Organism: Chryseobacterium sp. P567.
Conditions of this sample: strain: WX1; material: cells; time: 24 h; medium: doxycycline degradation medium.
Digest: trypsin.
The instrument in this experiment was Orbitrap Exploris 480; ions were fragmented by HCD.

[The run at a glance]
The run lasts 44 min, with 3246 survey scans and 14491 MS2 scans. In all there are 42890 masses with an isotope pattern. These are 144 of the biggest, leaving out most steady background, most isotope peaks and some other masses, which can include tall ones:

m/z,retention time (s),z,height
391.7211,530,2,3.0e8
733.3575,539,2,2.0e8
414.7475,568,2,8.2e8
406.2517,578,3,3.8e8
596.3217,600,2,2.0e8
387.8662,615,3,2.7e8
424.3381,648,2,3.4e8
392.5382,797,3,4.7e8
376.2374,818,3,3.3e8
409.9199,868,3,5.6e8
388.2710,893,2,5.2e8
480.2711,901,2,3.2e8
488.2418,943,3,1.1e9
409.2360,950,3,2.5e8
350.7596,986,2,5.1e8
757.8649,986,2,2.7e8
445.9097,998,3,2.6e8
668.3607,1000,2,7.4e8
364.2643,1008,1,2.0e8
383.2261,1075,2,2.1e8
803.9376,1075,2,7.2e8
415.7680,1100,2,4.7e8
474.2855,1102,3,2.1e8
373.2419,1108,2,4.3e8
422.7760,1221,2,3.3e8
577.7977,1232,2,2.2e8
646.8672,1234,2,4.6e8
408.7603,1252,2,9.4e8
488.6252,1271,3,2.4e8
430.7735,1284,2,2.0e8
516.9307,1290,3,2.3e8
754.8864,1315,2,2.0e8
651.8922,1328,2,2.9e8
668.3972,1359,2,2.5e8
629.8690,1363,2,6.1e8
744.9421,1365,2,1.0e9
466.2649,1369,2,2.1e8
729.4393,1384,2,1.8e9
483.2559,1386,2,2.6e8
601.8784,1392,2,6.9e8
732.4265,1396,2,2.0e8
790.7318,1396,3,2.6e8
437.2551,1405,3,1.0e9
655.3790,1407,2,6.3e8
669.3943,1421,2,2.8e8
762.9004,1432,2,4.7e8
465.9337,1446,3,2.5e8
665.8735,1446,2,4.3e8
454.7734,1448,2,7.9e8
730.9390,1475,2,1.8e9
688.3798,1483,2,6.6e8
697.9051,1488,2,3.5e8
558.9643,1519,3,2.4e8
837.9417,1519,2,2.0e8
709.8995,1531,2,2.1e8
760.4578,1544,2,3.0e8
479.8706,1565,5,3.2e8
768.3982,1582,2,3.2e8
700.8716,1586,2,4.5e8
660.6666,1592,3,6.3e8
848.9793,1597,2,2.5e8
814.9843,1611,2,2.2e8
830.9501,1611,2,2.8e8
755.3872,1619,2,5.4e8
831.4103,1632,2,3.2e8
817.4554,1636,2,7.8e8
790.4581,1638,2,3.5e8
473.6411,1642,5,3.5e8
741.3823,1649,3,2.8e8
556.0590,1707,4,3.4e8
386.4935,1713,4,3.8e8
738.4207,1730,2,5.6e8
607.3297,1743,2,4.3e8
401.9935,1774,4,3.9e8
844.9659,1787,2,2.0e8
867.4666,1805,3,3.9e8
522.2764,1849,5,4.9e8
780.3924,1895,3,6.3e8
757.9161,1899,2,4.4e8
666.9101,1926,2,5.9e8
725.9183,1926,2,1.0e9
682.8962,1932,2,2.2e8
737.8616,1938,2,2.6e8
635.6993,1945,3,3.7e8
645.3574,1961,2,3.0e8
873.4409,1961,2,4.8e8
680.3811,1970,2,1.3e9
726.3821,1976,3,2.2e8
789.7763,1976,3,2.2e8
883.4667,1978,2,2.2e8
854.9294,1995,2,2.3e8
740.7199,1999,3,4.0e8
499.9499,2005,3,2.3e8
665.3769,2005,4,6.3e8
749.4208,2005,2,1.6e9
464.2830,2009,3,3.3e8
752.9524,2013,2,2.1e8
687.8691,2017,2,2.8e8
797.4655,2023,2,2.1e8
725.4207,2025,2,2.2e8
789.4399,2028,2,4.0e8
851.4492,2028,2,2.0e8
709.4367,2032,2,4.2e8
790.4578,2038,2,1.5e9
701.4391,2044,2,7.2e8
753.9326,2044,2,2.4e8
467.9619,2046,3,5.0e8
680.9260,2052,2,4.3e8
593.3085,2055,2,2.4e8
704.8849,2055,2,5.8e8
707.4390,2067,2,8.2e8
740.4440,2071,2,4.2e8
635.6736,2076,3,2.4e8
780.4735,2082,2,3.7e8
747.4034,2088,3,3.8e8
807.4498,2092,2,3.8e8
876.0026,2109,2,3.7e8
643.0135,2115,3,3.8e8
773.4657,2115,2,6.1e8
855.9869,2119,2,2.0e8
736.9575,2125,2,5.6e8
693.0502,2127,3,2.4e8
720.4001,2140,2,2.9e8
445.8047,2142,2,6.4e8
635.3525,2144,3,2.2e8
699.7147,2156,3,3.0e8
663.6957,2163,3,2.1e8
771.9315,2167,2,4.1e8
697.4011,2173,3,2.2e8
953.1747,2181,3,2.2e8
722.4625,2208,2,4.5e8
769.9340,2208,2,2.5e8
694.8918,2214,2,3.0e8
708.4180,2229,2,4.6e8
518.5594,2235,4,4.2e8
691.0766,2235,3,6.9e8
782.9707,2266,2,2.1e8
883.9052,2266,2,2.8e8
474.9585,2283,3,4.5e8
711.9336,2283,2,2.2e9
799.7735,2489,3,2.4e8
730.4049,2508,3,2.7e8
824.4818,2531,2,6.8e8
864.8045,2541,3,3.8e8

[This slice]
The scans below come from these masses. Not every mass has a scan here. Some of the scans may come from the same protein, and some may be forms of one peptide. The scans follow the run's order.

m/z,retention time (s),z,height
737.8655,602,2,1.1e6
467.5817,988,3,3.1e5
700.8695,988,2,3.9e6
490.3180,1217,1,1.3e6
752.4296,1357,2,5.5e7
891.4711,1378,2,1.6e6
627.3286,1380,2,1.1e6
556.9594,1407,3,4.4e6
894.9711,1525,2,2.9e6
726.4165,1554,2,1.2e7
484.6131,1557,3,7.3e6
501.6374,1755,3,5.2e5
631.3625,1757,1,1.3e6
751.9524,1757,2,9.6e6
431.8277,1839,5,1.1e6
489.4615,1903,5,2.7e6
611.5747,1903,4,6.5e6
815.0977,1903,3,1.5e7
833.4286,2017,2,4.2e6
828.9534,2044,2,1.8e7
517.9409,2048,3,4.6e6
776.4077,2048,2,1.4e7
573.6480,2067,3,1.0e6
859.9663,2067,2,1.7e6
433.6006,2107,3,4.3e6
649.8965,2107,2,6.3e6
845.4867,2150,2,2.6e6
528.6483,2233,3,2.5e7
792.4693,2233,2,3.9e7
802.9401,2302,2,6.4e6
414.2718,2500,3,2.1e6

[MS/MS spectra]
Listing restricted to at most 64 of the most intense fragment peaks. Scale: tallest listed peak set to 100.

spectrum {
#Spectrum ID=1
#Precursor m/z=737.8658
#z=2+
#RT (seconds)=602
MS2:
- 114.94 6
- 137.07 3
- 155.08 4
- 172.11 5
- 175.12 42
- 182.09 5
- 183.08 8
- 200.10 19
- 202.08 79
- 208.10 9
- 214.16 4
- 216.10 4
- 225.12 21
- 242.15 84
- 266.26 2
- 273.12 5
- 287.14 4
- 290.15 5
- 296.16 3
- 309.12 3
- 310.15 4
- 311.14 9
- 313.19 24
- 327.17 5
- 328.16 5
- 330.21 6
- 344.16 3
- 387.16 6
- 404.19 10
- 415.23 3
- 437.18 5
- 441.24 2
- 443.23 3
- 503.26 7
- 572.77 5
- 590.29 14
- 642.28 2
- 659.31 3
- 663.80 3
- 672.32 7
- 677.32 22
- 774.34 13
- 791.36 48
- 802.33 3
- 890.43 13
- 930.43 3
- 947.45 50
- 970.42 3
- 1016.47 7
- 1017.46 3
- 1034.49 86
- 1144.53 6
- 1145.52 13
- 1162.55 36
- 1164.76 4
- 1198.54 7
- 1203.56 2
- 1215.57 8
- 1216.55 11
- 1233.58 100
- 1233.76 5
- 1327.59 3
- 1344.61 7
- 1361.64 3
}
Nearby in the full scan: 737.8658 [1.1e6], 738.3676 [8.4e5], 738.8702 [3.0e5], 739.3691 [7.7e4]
Best candidate: IQAQSGVNSSVNDR - 99%
Source protein: UDP-3-O-acylglucosamine N-acyltransferase (lpxD, A0A411DJJ8, Chryseobacterium indologenes)
Peak assignments: 172.11 QA-CO internal; 175.12 y1; 200.10 QA internal; 214.16 a2; 216.10 QS internal; 225.12 b2-NH3; 242.15 b2; 273.12 y2-NH3; 287.14 AQS internal; 290.15 y2; 296.16 b3-NH3; 313.19 b3; 328.16 QAQ internal; 344.16 AQSG internal; 387.16 y3-NH3; 404.19 y3; 441.24 b4; 503.26 y4; 572.77 y11-H2O++; 590.29 y5; 659.31 y6-H2O; 672.32 y13-H2O++; 677.32 y6; 774.34 y7-NH3; 791.36 y7; 890.43 y8; 930.43 y9-NH3; 947.45 y9; 1016.47 y10-H2O; 1017.46 y10-NH3; 1034.49 y10; 1144.53 y11-H2O; 1145.52 y11-NH3; 1162.55 y11; 1215.57 y12-H2O; 1216.55 y12-NH3; 1233.58 y12; 1344.61 y13-NH3; 1361.64 y13

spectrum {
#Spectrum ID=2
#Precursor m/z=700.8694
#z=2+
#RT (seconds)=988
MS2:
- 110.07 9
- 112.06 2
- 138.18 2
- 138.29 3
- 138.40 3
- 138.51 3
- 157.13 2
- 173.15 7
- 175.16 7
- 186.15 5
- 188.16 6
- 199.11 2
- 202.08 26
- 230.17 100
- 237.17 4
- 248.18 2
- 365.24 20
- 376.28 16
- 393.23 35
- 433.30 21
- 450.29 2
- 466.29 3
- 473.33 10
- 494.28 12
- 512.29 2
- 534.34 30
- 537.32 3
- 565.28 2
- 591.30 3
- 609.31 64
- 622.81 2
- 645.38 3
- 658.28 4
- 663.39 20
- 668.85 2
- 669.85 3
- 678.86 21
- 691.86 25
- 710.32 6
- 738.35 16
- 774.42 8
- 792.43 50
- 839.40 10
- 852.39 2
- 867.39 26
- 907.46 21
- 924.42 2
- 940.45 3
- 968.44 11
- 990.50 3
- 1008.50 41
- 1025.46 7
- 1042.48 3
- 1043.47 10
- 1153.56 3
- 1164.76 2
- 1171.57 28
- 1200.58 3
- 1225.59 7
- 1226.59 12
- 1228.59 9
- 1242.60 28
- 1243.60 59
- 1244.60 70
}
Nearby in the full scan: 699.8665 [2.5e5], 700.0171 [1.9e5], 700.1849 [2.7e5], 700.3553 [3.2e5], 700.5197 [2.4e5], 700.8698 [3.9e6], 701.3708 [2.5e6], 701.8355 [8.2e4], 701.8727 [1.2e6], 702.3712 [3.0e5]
Best candidate: [TMT6plex]-YTDEETGK[TMT6plex] - 99%
Source protein: YARHG domain-containing protein (EU348_18765, A0A411DRY2, Chryseobacterium indologenes)
Peak assignments: 230.17 whole tag; 365.24 a1; 376.28 y1; 393.23 b1; 433.30 y2; 466.29 a2; 494.28 b2; 534.34 y3; 591.30 b3-H2O; 609.31 b3; 645.38 y4-H2O; 663.39 y4; 691.86 prec-H2O++; 738.35 b4; 774.42 y5-H2O; 792.43 y5; 839.40 a5; 867.39 b5; 907.46 y6; 940.45 a6; 968.44 b6; 990.50 y7-H2O; 1008.50 y7; 1025.46 b7

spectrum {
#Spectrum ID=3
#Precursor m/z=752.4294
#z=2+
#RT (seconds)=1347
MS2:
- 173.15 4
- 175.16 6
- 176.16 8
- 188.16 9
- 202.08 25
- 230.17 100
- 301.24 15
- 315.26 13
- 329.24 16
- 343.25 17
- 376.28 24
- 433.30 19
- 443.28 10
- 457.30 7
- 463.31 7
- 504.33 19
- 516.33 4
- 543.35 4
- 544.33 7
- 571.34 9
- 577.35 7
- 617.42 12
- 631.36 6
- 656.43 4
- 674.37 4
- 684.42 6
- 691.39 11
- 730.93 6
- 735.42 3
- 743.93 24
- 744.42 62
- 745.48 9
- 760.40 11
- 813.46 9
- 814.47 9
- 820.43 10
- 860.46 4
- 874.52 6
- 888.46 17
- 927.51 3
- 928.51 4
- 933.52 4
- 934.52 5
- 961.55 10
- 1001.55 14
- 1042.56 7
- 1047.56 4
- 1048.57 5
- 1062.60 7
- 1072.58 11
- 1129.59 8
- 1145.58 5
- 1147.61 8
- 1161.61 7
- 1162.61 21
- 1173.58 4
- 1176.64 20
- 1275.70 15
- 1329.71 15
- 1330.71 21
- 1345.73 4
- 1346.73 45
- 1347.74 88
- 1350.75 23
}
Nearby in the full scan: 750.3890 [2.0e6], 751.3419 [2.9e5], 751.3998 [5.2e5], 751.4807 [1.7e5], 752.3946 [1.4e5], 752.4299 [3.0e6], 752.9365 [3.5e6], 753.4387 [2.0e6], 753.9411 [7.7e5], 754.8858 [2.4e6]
Best candidate: [TMT6plex]-INNLENNSK[TMT6plex] - 99%
Source protein: UDP-3-O-acylglucosamine N-acyltransferase (lpxD, A0A411DJJ8, Chryseobacterium indologenes)
Peak assignments: 230.17 whole tag; 315.26 a1; 343.25 b1; 376.28 y1; 457.30 b2; 463.31 y2; 543.35 a3; 571.34 b3; 577.35 y3; 656.43 a4; 674.37 y4-NH3; 684.42 b4; 691.39 y4; 813.46 b5; 820.43 y5; 927.51 b6; 928.51 b6 isotope; 933.52 y6; 1047.56 y7; 1161.61 y8

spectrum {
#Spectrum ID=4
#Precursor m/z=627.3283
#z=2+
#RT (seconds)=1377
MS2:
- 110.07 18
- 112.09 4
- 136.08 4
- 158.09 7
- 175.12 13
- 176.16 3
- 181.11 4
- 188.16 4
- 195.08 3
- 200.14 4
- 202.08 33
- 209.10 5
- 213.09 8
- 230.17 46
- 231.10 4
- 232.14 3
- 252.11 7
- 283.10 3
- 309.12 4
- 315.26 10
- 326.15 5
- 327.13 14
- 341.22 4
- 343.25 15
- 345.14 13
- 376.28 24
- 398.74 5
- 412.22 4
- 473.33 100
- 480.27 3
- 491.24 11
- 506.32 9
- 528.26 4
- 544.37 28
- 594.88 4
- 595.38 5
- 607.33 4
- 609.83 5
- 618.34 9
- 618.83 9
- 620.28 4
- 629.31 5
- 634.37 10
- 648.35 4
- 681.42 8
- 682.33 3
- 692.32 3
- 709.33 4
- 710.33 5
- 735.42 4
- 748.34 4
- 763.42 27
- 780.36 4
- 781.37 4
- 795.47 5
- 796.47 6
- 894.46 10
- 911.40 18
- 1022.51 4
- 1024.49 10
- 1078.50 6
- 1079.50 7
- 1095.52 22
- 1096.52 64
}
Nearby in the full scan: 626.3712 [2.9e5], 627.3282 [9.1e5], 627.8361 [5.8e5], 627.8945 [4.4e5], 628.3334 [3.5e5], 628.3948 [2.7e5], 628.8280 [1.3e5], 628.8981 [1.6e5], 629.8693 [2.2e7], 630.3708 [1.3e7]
Best candidate: [TMT6plex]-LYQEMQGR - 99%
Source protein: UDP-3-O-acylglucosamine N-acyltransferase (lpxD, A0A411DJJ8, Chryseobacterium indologenes)
Peak assignments: 112.09 immonium R-NH3; 136.08 immonium Y; 158.09 y1-NH3; 175.12 y1; 230.17 whole tag; 232.14 y2; 315.26 a1; 343.25 b1; 491.24 y4; 506.32 b2; 620.28 y5; 634.37 b3; 735.42 a4; 748.34 y6; 763.42 b4; 894.46 b5; 911.40 y7; 1022.51 b6

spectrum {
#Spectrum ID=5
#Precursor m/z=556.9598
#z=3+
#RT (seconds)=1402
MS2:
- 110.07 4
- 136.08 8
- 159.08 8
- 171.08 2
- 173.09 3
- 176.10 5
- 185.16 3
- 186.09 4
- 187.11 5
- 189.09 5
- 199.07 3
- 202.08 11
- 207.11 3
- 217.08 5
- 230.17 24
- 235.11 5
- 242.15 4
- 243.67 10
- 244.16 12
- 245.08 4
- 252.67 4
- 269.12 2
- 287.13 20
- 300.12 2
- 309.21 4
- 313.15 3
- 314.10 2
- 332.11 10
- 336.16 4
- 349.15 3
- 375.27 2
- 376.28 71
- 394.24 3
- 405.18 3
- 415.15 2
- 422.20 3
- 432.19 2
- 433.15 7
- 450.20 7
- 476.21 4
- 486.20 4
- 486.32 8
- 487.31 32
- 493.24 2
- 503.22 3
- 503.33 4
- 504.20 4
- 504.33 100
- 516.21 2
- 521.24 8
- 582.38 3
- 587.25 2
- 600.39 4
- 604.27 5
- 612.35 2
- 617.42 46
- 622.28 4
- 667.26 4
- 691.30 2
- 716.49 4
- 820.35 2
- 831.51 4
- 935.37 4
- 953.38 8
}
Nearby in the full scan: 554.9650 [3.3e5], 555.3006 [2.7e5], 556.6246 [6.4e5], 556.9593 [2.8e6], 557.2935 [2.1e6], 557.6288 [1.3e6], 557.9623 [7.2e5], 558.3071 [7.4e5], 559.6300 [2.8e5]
Best candidate: TGQYATSEDVLQK[TMT6plex] - 99%
Source protein: DNA polymerase I (polA, A0A411DN72, Chryseobacterium indologenes)
Peak assignments: 136.08 immonium Y; 159.08 b2; 171.08 TS-H2O internal; 173.09 AT internal; 186.09 GQ internal; 189.09 TS internal; 199.07 SE-H2O internal; 207.11 YA-CO internal; 217.08 SE internal; 230.17 whole tag; 235.11 YA internal; 242.15 LQ internal; 244.16 y2-NH3++; 245.08 ED internal; 252.67 y2++; 269.12 b3-H2O; 287.13 b3; 309.21 y3++; 314.10 SED-H2O internal; 332.11 SED internal; 336.16 YAT internal; 349.15 GQY internal; 376.28 y1; 422.20 a4; 432.19 b4-H2O; 433.15 TSED internal; 450.20 b4; 486.32 y2-H2O; 487.31 y2-NH3; 493.24 a5; 503.22 b5-H2O; 504.33 y2; 521.24 b5; 600.39 y3-NH3; 604.27 b6-H2O; 617.42 y3; 622.28 b6; 691.30 b7-H2O; 716.49 y4; 820.35 b8-H2O; 831.51 y5; 935.37 b9-H2O; 953.38 b9

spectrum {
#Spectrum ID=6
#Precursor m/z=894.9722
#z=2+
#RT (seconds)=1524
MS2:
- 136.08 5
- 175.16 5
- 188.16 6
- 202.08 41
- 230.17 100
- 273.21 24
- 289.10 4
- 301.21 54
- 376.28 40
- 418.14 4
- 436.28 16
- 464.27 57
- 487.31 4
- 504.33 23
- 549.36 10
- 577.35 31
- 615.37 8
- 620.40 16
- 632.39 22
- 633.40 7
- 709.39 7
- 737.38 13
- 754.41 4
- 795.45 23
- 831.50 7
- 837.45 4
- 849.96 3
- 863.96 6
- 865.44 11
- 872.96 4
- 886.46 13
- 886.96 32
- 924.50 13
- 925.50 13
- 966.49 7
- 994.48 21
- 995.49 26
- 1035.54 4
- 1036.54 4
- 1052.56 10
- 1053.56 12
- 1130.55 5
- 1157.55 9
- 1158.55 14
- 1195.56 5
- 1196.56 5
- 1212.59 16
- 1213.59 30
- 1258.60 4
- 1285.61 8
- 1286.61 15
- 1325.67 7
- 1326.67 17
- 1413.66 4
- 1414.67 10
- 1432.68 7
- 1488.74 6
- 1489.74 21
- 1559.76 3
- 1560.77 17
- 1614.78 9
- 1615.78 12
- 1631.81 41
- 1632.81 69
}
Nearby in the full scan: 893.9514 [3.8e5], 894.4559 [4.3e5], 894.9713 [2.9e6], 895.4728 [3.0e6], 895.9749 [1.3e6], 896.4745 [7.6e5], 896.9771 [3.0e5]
Best candidate: [TMT6plex]-AYIC[Carbamidomethyl]QEYQQK[TMT6plex] - 99%
Source protein: Lysophospholipid acyltransferase family protein (EU348_03975, A0A411DJ29, Chryseobacterium indologenes)
Peak assignments: 136.08 immonium Y; 230.17 whole tag; 273.21 a1; 289.10 C[Carbamidomethyl]Q internal; 301.21 b1; 376.28 y1; 418.14 C[Carbamidomethyl]QE internal; 436.28 a2; 464.27 b2; 487.31 y2-NH3; 504.33 y2; 549.36 a3; 577.35 b3; 615.37 y3-NH3; 632.39 y3; 709.39 a4; 737.38 b4; 795.45 y4; 837.45 a5; 865.44 b5; 886.46 prec-NH3++; 924.50 y5; 925.50 y5 isotope; 966.49 a6; 994.48 b6; 995.49 b6 isotope; 1035.54 y6-NH3; 1036.54 y6-NH3 isotope; 1052.56 y6; 1053.56 y6 isotope; 1157.55 b7; 1195.56 y7-NH3; 1196.56 y7-NH3 isotope; 1212.59 y7; 1285.61 b8; 1325.67 y8; 1413.66 b9; 1488.74 y9

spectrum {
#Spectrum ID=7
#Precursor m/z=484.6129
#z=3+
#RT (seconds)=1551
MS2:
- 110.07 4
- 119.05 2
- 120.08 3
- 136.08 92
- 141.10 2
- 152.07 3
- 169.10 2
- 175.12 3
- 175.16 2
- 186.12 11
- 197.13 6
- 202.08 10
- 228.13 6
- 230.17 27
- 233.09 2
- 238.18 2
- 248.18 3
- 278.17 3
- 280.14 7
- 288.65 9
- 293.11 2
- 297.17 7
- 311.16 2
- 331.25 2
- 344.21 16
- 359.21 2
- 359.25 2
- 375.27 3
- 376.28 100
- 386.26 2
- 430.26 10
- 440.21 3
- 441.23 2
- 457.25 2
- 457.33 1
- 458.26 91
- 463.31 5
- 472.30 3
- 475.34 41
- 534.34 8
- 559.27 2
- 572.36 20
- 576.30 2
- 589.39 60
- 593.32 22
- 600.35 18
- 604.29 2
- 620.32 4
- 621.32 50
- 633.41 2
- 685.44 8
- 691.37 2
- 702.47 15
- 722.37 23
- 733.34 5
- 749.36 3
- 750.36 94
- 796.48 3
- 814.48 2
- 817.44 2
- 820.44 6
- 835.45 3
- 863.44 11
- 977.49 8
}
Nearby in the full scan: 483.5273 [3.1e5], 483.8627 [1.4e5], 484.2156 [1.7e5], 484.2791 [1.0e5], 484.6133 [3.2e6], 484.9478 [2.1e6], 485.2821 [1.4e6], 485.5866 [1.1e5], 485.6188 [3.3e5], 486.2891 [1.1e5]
Best candidate: [TMT6plex]-NNYEINVK[TMT6plex] - 99%
Source protein: Outer membrane protein assembly factor BamA (bamA, A0A411DNP8, Chryseobacterium indologenes)
Peak assignments: 136.08 immonium Y; 228.13 IN internal; 230.17 whole tag; 238.18 y2++; 293.11 YE internal; 344.21 b1; 359.25 y1-NH3; 376.28 y1; 430.26 a2; 441.23 b2-NH3; 457.33 y2-H2O; 458.26 b2; 475.34 y2; 572.36 y3-NH3; 589.39 y3; 593.32 a3; 604.29 b3-NH3; 621.32 b3; 685.44 y4-NH3; 702.47 y4; 722.37 a4; 733.34 b4-NH3; 750.36 b4; 814.48 y5-NH3; 835.45 a5; 863.44 b5; 977.49 b6

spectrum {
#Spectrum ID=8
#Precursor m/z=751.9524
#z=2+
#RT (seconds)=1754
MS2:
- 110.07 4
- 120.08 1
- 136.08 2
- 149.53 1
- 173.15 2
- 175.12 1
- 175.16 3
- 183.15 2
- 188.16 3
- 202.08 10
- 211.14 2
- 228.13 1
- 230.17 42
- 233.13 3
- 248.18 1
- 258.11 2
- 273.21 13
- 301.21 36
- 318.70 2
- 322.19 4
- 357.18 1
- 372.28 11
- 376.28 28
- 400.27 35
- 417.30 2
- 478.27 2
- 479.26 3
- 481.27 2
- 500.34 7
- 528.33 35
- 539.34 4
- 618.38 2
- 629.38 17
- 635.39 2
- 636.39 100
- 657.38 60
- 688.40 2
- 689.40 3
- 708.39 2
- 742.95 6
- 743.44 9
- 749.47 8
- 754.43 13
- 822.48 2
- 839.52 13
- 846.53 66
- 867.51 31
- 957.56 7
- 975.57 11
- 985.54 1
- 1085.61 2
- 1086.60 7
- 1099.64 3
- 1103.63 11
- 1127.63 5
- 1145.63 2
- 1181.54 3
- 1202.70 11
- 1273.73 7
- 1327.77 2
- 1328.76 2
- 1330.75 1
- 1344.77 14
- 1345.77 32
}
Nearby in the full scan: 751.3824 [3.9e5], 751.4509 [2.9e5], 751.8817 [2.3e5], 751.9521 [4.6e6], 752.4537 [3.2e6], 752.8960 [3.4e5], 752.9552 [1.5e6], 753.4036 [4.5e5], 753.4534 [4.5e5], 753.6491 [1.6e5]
Best candidate: [TMT6plex]-AVQEPLPYK[TMT6plex] - 99%
Source protein: UvrABC system protein A (uvrA, A0A411DID4, Chryseobacterium indologenes)
Peak assignments: 136.08 immonium Y; 183.15 PL-CO internal; 211.14 PL internal; 228.13 VQ internal; 230.17 whole tag; 258.11 QE internal; 273.21 a1; 301.21 b1; 357.18 VQE internal; 372.28 a2; 376.28 y1; 400.27 b2; 500.34 a3; 528.33 b3; 539.34 y2; 618.38 y3-H2O; 629.38 a4; 636.39 y3; 657.38 b4; 742.95 prec-H2O++; 743.44 prec-NH3++; 749.47 y4; 754.43 b5; 839.52 a6; 846.53 y5; 867.51 b6; 957.56 y6-H2O; 975.57 y6; 1085.61 y7-H2O; 1086.60 y7-NH3; 1099.64 a8; 1103.63 y7; 1127.63 b8; 1202.70 y8

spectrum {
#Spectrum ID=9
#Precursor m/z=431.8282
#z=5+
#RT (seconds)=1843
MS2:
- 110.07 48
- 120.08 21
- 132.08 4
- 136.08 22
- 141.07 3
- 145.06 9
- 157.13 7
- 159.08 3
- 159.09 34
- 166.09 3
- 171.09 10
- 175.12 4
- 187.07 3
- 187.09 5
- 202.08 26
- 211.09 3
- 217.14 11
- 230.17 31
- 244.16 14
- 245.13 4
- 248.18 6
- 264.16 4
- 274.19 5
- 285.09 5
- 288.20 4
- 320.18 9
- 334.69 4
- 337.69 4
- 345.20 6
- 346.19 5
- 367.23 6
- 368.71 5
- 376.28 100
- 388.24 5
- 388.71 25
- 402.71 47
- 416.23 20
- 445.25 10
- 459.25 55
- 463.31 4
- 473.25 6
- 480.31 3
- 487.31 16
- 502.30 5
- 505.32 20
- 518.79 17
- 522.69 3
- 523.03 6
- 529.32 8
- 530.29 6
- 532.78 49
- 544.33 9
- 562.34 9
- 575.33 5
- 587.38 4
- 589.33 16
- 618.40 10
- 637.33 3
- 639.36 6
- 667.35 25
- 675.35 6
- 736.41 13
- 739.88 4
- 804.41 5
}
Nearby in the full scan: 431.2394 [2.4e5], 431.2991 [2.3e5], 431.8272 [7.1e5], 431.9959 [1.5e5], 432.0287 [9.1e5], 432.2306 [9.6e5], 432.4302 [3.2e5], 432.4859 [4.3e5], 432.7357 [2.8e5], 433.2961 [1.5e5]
Best candidate: [TMT6plex]-HYHHLFLWDN[Deamidated]GEK[TMT6plex] - 90%
Source protein: Lysophospholipid acyltransferase family protein (EU348_03975, A0A411DJ29, Chryseobacterium indologenes)
Peak assignments: 110.07 immonium H; 120.08 immonium F; 136.08 immonium Y; 159.08 GE-CO internal; 159.09 immonium W; 187.07 GE internal; 230.17 whole tag; 244.16 y2-H2O++; 367.23 b1; 376.28 y1; 402.71 b4++; 459.25 b5++; 487.31 y2-H2O; 502.30 a2; 505.32 y2; 530.29 b2; 532.78 b6++; 544.33 y3-H2O; 562.34 y3; 589.33 b7++; 639.36 a3; 667.35 b3; 739.88 b9++; 804.41 b4

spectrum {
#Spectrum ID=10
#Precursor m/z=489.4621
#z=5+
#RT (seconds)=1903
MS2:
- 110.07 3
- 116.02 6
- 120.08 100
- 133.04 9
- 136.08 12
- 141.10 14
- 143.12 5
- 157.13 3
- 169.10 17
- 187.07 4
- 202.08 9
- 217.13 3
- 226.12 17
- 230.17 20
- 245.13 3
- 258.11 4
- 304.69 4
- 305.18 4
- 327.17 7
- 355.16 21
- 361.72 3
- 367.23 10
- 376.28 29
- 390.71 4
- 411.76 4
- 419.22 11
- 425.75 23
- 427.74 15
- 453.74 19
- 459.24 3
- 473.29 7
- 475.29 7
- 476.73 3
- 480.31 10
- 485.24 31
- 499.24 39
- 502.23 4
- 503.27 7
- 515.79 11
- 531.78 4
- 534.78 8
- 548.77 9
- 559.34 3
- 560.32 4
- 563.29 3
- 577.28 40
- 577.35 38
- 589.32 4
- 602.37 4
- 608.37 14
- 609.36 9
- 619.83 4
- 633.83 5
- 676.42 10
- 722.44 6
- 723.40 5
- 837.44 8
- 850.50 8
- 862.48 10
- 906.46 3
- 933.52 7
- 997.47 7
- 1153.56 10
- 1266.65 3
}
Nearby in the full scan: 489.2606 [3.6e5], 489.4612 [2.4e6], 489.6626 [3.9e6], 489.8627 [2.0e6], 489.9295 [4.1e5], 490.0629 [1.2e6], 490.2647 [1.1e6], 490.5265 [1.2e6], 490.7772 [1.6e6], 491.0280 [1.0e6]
Best candidate: [TMT6plex]-HLQN[Deamidated]GGC[Carbamidomethyl]VGIFPAGEVSNK[TMT6plex] - 95%
Source protein: Lysophospholipid acyltransferase family protein (EU348_03975, A0A411DJ29, Chryseobacterium indologenes)
Peak assignments: 110.07 immonium H; 120.08 immonium F; 133.04 immonium C(cam); 141.10 PA-CO internal; 169.10 PA internal; 187.07 GE internal; 217.13 FP-CO internal; 226.12 PAG internal; 230.17 whole tag; 245.13 FP internal; 258.11 AGE internal; 304.69 b3++; 355.16 PAGE internal; 367.23 b1; 376.28 y1; 390.71 b5++; 419.22 b6++; 473.29 y2-NH3; 480.31 b2; 499.24 b7++; 515.79 y8++; 548.77 b8++; 559.34 y3-H2O; 560.32 y3-NH3; 577.28 b9++; 577.35 y3; 589.32 y9++; 608.37 b3; 633.83 b10++; 676.42 y4; 723.40 b4; 837.44 b6; 862.48 y6; 933.52 y7; 997.47 b7; 1153.56 b9; 1266.65 b10

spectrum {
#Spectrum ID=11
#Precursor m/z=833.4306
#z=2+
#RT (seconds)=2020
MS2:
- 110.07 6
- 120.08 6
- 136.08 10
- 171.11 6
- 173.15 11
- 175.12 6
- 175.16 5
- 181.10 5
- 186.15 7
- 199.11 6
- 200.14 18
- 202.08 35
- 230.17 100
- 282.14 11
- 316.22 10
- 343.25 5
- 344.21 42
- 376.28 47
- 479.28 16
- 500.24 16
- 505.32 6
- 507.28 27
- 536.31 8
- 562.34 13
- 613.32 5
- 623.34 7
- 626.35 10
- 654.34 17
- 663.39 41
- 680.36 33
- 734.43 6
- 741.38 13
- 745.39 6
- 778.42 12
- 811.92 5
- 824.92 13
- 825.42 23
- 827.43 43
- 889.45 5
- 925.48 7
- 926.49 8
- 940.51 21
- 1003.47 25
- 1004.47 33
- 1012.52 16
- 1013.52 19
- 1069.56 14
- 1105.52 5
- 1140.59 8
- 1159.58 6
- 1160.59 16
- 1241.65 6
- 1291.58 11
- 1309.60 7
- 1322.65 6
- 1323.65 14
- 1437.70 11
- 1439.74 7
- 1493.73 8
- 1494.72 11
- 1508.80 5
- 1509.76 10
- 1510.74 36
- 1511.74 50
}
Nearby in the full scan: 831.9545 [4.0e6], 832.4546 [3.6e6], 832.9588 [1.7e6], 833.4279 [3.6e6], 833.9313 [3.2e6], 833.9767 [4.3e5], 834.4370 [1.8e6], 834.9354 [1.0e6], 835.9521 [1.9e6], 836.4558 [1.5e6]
Best candidate: [TMT6plex]-NYFSFDTGEK[TMT6plex] - 99%
Source protein: T9SS type A sorting domain-containing protein (EU348_08870, A0A411DLN1, Chryseobacterium indologenes)
Peak assignments: 120.08 immonium F; 136.08 immonium Y; 230.17 whole tag; 316.22 a1; 344.21 b1; 376.28 y1; 479.28 a2; 505.32 y2; 507.28 b2; 562.34 y3; 626.35 a3; 654.34 b3; 663.39 y4; 741.38 b4; 778.42 y5; 824.92 prec-NH3++; 825.42 prec-NH3++ isotope; 925.48 y6; 926.49 y6 isotope; 1003.47 b6; 1012.52 y7; 1013.52 y7 isotope; 1159.58 y8; 1322.65 y9

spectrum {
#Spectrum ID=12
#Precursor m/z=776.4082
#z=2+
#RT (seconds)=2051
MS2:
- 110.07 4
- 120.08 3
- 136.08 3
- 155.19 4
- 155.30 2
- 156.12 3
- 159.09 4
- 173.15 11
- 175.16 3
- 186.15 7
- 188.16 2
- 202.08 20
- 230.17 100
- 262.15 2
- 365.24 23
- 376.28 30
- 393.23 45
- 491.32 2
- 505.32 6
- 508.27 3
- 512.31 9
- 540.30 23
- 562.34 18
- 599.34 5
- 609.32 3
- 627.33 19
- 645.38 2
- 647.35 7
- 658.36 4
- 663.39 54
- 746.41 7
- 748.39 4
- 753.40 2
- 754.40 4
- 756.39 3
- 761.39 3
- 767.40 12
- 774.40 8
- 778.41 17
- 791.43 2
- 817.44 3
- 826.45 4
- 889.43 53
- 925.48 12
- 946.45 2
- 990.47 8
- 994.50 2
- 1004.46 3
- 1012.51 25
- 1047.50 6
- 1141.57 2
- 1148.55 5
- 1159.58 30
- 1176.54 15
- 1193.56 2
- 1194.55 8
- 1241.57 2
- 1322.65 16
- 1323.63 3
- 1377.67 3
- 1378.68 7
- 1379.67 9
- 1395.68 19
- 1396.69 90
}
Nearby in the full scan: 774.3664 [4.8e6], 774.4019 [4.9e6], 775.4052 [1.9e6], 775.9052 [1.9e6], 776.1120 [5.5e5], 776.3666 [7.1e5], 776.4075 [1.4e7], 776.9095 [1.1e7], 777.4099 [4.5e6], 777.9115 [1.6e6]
Relative to scan 11, the neutral mass is about 114.04 Da lighter. Recurring here: that scan's y1, y2, y3, y4, y5, y6, y7 and y8. Moved by the same mass: that scan's b2 to 393.23 (b1 here), b3 to 540.30 (b2 here), b4 to 627.33 (b3 here), b6 to 889.43 (b5 here).
Best candidate: [TMT6plex]-YFSFDTGEK[TMT6plex] - 99%
Source protein: T9SS type A sorting domain-containing protein (EU348_08870, A0A411DLN1, Chryseobacterium indologenes)
Peak assignments: 120.08 immonium F; 136.08 immonium Y; 230.17 whole tag; 365.24 a1; 376.28 y1; 393.23 b1; 505.32 y2; 512.31 a2; 540.30 b2; 562.34 y3; 599.34 a3; 609.32 b3-H2O; 627.33 b3; 645.38 y4-H2O; 663.39 y4; 746.41 a4; 756.39 b4-H2O; 761.39 y5-NH3; 767.40 prec-H2O++; 774.40 b4; 778.41 y5; 889.43 b5; 925.48 y6; 990.47 b6; 994.50 y7-H2O; 1012.51 y7; 1047.50 b7; 1141.57 y8-H2O; 1148.55 a8; 1159.58 y8; 1176.54 b8

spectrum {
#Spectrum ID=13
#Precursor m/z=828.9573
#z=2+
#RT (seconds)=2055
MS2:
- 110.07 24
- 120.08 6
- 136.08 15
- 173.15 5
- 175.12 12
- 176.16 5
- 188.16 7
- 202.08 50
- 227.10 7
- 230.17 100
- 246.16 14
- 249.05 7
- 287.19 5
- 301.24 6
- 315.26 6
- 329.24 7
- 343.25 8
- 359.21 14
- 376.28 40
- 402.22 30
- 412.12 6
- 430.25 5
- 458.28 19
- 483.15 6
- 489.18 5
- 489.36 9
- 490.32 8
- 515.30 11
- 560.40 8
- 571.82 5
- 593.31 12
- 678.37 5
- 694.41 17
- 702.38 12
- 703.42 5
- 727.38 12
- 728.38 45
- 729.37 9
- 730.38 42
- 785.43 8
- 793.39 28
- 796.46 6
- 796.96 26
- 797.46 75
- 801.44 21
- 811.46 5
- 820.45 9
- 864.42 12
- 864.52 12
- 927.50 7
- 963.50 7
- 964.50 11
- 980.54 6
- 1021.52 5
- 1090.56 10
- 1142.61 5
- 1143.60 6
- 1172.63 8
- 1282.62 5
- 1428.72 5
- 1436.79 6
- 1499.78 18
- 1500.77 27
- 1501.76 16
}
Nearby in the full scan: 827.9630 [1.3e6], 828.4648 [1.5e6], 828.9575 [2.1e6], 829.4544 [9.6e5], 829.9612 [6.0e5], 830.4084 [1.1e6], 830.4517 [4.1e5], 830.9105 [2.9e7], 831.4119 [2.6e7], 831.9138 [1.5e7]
Best candidate: [TMT6plex]-GDIYDAVGFNK[TMT6plex] - 99%
Source protein: Outer membrane protein assembly factor BamA (bamA, A0A411DNP8, Chryseobacterium indologenes)
Peak assignments: 120.08 immonium F; 136.08 immonium Y; 230.17 whole tag; 287.19 b1; 376.28 y1; 402.22 b2; 490.32 y2; 515.30 b3; 678.37 b4; 694.41 y4; 793.39 b5; 864.52 y6; 963.50 b7; 1142.61 y8

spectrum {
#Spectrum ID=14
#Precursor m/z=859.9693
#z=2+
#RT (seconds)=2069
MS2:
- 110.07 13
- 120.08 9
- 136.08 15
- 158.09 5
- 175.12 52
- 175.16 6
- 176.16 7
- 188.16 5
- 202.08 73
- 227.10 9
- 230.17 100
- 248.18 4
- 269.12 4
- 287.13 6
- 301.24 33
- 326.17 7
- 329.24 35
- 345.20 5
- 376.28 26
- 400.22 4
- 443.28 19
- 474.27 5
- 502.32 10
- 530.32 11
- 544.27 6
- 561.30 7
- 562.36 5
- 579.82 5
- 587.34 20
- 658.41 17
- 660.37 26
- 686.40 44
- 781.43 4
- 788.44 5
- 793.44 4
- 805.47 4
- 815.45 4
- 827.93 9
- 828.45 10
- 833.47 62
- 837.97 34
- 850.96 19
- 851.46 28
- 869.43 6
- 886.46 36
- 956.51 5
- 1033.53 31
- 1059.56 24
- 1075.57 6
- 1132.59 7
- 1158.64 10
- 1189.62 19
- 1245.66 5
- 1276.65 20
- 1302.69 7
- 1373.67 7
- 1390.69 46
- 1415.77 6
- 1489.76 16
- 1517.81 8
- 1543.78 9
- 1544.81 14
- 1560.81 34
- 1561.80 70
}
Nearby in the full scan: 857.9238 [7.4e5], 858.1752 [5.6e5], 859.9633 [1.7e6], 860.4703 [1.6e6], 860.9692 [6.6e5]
Best candidate: [TMT6plex]-VNSGVFPEVSGLER - 99%
Source protein: TonB-dependent receptor (EU348_06490, A0A411DKF5, Chryseobacterium indologenes)
Peak assignments: 120.08 immonium F; 158.09 y1-NH3; 175.12 y1; 227.10 PE internal; 230.17 whole tag; 287.13 y2-NH3; 301.24 a1; 326.17 PEV internal; 329.24 b1; 400.22 y3-NH3; 443.28 b2; 474.27 y4; 502.32 a3; 530.32 b3; 544.27 y5-NH3; 561.30 y5; 587.34 b4; 658.41 a5; 660.37 y6; 686.40 b5; 805.47 a6; 833.47 b6; 850.96 prec-H2O++; 851.46 prec-NH3++; 869.43 y8-NH3; 886.46 y8; 1033.53 y9; 1059.56 b8; 1132.59 y10; 1158.64 b9; 1189.62 y11; 1245.66 b10; 1276.65 y12; 1302.69 b11; 1373.67 y13-NH3; 1390.69 y13; 1415.77 b12; 1544.81 b13

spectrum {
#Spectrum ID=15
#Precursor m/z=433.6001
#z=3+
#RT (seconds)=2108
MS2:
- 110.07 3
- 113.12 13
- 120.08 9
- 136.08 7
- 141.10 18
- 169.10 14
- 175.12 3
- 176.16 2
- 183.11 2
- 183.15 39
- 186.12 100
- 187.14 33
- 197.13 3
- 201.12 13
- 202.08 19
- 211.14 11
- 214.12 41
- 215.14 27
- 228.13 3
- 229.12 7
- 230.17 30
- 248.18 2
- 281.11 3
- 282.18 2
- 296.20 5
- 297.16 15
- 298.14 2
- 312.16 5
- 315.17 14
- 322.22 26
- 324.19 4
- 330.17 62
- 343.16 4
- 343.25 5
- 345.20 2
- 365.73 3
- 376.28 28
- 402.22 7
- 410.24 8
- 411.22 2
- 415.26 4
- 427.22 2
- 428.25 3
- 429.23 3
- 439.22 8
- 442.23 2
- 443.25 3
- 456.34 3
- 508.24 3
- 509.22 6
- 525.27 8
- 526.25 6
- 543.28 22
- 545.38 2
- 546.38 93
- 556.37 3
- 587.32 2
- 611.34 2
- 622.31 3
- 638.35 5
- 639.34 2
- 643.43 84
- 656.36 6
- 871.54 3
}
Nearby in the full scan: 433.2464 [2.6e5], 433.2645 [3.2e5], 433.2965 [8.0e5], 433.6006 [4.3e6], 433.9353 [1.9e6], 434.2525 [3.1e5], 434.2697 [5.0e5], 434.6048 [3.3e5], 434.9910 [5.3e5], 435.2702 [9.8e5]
Best candidate: NVTLDIPLGK[TMT6plex] - 99%
Source protein: UvrABC system protein A (uvrA, A0A411DID4, Chryseobacterium indologenes)
Peak assignments: 183.11 VT-H2O internal; 183.15 IP-CO internal; 186.12 a2; 187.14 TL-CO internal; 197.13 TL-H2O internal; 201.12 VT internal; 211.14 IP internal; 214.12 b2; 215.14 TL internal; 229.12 LD internal; 230.17 whole tag; 297.16 b3-H2O; 298.14 b3-NH3; 312.16 TLD-H2O internal; 315.17 b3; 322.22 y4++; 330.17 TLD internal; 376.28 y1; 410.24 b4-H2O; 411.22 b4-NH3; 428.25 b4; 429.23 VTLD internal; 443.25 TLDI internal; 525.27 b5-H2O; 526.25 b5-NH3; 543.28 b5; 546.38 y3; 638.35 b6-H2O; 639.34 b6-NH3; 643.43 y4; 656.36 b6; 871.54 y6

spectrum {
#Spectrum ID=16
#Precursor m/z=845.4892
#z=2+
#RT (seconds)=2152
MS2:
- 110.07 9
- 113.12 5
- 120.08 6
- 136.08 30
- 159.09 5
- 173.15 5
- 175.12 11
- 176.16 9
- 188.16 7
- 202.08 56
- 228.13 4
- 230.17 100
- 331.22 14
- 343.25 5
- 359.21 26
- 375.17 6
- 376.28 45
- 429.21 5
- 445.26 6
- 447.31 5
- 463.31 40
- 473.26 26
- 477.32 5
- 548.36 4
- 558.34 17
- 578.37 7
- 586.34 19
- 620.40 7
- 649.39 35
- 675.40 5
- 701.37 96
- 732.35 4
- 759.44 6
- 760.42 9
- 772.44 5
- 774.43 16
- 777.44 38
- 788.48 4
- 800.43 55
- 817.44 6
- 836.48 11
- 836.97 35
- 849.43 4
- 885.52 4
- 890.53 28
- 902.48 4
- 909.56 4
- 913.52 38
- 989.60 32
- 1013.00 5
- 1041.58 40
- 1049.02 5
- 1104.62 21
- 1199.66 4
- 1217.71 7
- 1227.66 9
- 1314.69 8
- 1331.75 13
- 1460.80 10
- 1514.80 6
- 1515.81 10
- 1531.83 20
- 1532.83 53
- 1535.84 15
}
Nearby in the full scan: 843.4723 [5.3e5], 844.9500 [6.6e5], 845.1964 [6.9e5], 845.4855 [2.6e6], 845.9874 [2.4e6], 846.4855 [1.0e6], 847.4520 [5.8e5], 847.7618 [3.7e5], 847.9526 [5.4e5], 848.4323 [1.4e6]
Best candidate: no confident match

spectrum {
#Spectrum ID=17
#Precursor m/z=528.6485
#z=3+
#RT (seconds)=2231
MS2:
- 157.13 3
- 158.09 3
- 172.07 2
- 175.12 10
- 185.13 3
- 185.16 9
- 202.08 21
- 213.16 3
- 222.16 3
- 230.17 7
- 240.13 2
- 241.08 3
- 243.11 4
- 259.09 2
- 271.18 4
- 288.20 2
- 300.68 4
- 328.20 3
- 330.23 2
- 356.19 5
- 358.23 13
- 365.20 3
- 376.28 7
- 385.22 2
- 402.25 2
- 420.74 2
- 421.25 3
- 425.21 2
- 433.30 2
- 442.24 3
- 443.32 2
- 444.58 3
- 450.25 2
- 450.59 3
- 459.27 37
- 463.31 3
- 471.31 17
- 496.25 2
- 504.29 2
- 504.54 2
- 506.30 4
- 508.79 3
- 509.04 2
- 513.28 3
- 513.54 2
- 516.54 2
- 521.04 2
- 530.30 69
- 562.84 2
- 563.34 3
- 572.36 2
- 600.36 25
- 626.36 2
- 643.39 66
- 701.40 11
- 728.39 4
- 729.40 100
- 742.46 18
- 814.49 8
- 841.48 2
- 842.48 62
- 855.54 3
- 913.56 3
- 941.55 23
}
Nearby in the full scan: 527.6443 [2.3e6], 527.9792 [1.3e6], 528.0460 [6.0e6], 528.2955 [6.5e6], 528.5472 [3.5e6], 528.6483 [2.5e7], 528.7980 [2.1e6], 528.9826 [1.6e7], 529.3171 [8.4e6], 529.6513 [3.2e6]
Best candidate: [TMT6plex]-QIEELVIAGNIR - 99%
Source protein: Toxic anion resistance protein (EU348_14695, A0A411DU48, Chryseobacterium indologenes)
Peak assignments: 157.13 IA-CO internal; 158.09 y1-NH3; 172.07 GN internal; 175.12 y1; 185.13 IA internal; 185.16 LV-CO internal; 213.16 LV internal; 230.17 whole tag; 241.08 EE-H2O internal; 243.11 AGN internal; 259.09 EE internal; 271.18 y2-NH3; 288.20 y2; 330.23 a1; 356.19 IAGN internal; 358.23 b1; 385.22 y3-NH3; 402.25 y3; 442.24 y4-NH3; 443.32 a2; 459.27 y4; 471.31 b2; 513.28 y5-NH3; 530.30 y5; 572.36 a3; 600.36 b3; 626.36 y6-NH3; 643.39 y6; 701.40 a4; 729.40 b4; 742.46 y7; 814.49 a5; 842.48 b5; 855.54 y8; 913.56 a6; 941.55 b6

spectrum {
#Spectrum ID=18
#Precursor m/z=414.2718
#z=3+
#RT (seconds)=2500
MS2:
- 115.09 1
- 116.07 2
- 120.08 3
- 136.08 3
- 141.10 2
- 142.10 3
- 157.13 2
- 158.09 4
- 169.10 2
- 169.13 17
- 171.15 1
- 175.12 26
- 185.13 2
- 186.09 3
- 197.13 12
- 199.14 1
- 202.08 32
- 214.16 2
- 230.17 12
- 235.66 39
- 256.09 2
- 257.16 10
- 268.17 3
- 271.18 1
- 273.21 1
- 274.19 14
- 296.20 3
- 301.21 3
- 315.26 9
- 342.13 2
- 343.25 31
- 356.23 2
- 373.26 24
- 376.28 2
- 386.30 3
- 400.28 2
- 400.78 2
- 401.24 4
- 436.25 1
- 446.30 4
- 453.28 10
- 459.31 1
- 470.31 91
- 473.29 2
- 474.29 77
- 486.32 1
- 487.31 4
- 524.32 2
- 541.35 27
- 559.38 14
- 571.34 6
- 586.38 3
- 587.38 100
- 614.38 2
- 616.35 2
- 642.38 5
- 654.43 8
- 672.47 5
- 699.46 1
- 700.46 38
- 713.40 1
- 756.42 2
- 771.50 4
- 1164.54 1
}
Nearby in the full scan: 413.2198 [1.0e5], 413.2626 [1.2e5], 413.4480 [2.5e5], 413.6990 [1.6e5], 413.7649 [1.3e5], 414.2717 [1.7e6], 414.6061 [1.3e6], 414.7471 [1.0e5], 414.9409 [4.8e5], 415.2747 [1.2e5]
Best candidate: [TMT6plex]-IMLLAPVVR - 99%
Source protein: UvrABC system protein A (uvrA, A0A411DID4, Chryseobacterium indologenes)
Peak assignments: 141.10 AP-CO internal; 157.13 LA-CO internal; 158.09 y1-NH3; 169.10 AP internal; 169.13 PV-CO internal; 171.15 VV-CO internal; 175.12 y1; 185.13 LA internal; 197.13 PV internal; 199.14 VV internal; 230.17 whole tag; 235.66 y4++; 257.16 y2-NH3; 268.17 APV internal; 271.18 y5++; 274.19 y2; 296.20 PVV internal; 315.26 a1; 343.25 b1; 356.23 y3-NH3; 373.26 y3; 446.30 a2; 453.28 y4-NH3; 470.31 y4; 474.29 b2; 524.32 y5-NH3; 541.35 y5; 559.38 a3; 587.38 b3; 654.43 y6; 672.47 a4; 700.46 b4; 771.50 b5

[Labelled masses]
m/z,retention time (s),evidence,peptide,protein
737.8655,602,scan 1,IQAQSGVNSSVNDR,lpxD
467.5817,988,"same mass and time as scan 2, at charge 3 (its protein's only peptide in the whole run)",[TMT6plex]-YTDEETGK[TMT6plex],YARHG domain-containing protein (A0A411DRY2) (rests on one peptide)
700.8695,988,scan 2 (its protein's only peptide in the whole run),[TMT6plex]-YTDEETGK[TMT6plex],YARHG domain-containing protein (A0A411DRY2) (rests on one peptide)
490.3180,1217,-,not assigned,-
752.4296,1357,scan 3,[TMT6plex]-INNLENNSK[TMT6plex],lpxD
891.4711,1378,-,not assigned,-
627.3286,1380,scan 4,[TMT6plex]-LYQEMQGR,lpxD
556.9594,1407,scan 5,TGQYATSEDVLQK[TMT6plex],polA
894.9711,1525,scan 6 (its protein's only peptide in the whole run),[TMT6plex]-AYIC[Carbamidomethyl]QEYQQK[TMT6plex],Lysophospholipid acyltransferase family protein (A0A411DJ29) (rests on one peptide)
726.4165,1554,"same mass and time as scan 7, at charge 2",[TMT6plex]-NNYEINVK[TMT6plex],bamA
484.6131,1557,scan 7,[TMT6plex]-NNYEINVK[TMT6plex],bamA
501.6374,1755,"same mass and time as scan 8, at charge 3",[TMT6plex]-AVQEPLPYK[TMT6plex],uvrA
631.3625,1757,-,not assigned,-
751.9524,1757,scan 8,[TMT6plex]-AVQEPLPYK[TMT6plex],uvrA
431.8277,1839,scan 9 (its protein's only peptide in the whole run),[TMT6plex]-HYHHLFLWDN[Deamidated]GEK[TMT6plex],Lysophospholipid acyltransferase family protein (A0A411DJ29) (rests on one peptide)
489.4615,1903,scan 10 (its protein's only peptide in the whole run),[TMT6plex]-HLQN[Deamidated]GGC[Carbamidomethyl]VGIFPAGEVSNK[TMT6plex],Lysophospholipid acyltransferase family protein (A0A411DJ29) (rests on one peptide)
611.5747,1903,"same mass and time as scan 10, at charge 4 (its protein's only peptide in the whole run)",[TMT6plex]-HLQN[Deamidated]GGC[Carbamidomethyl]VGIFPAGEVSNK[TMT6plex],Lysophospholipid acyltransferase family protein (A0A411DJ29) (rests on one peptide)
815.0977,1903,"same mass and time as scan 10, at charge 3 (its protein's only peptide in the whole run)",[TMT6plex]-HLQN[Deamidated]GGC[Carbamidomethyl]VGIFPAGEVSNK[TMT6plex],Lysophospholipid acyltransferase family protein (A0A411DJ29) (rests on one peptide)
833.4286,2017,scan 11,[TMT6plex]-NYFSFDTGEK[TMT6plex],T9SS type A sorting domain-containing protein (A0A411DLN1)
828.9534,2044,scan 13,[TMT6plex]-GDIYDAVGFNK[TMT6plex],bamA
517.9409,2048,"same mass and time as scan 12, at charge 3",[TMT6plex]-YFSFDTGEK[TMT6plex],T9SS type A sorting domain-containing protein (A0A411DLN1)
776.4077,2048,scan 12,[TMT6plex]-YFSFDTGEK[TMT6plex],T9SS type A sorting domain-containing protein (A0A411DLN1)
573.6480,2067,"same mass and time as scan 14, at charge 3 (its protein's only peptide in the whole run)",[TMT6plex]-VNSGVFPEVSGLER,TonB-dependent receptor (A0A411DKF5) (rests on one peptide)
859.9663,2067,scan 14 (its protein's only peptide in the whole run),[TMT6plex]-VNSGVFPEVSGLER,TonB-dependent receptor (A0A411DKF5) (rests on one peptide)
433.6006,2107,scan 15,NVTLDIPLGK[TMT6plex],uvrA
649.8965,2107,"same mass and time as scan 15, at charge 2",NVTLDIPLGK[TMT6plex],uvrA
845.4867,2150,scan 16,not assigned,-
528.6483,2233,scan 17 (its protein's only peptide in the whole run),[TMT6plex]-QIEELVIAGNIR,Toxic anion resistance protein (A0A411DU48) (rests on one peptide)
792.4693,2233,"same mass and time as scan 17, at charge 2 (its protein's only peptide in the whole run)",[TMT6plex]-QIEELVIAGNIR,Toxic anion resistance protein (A0A411DU48) (rests on one peptide)
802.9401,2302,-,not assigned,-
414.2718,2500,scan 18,[TMT6plex]-IMLLAPVVR,uvrA

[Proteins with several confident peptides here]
- Scans 1, 3 and 4: 3 peptides of UDP-3-O-acylglucosamine N-acyltransferase (lpxD, A0A411DJJ8, Chryseobacterium indologenes). These scans cover residues 90-97, 286-299 and 330-338 of its 343 residues.
- Scans 6, 9 and 10: 3 peptides of Lysophospholipid acyltransferase family protein (EU348_03975, A0A411DJ29, Chryseobacterium indologenes). These scans cover residues 151-169, 377-389 and 437-446 of its 613 residues.
- Scans 7 and 13: 2 peptides of Outer membrane protein assembly factor BamA (bamA, A0A411DNP8, Chryseobacterium indologenes). These scans cover residues 280-287 and 321-331 of its 844 residues.
- Scans 8, 15 and 18: 3 peptides of UvrABC system protein A (uvrA, A0A411DID4, Chryseobacterium indologenes). These scans cover residues 152-160, 628-637 and 668-676 of its 943 residues.
- Scans 11 and 12: 2 peptides of T9SS type A sorting domain-containing protein (EU348_08870, A0A411DLN1, Chryseobacterium indologenes). These scans cover residues 207-216 of its 430 residues.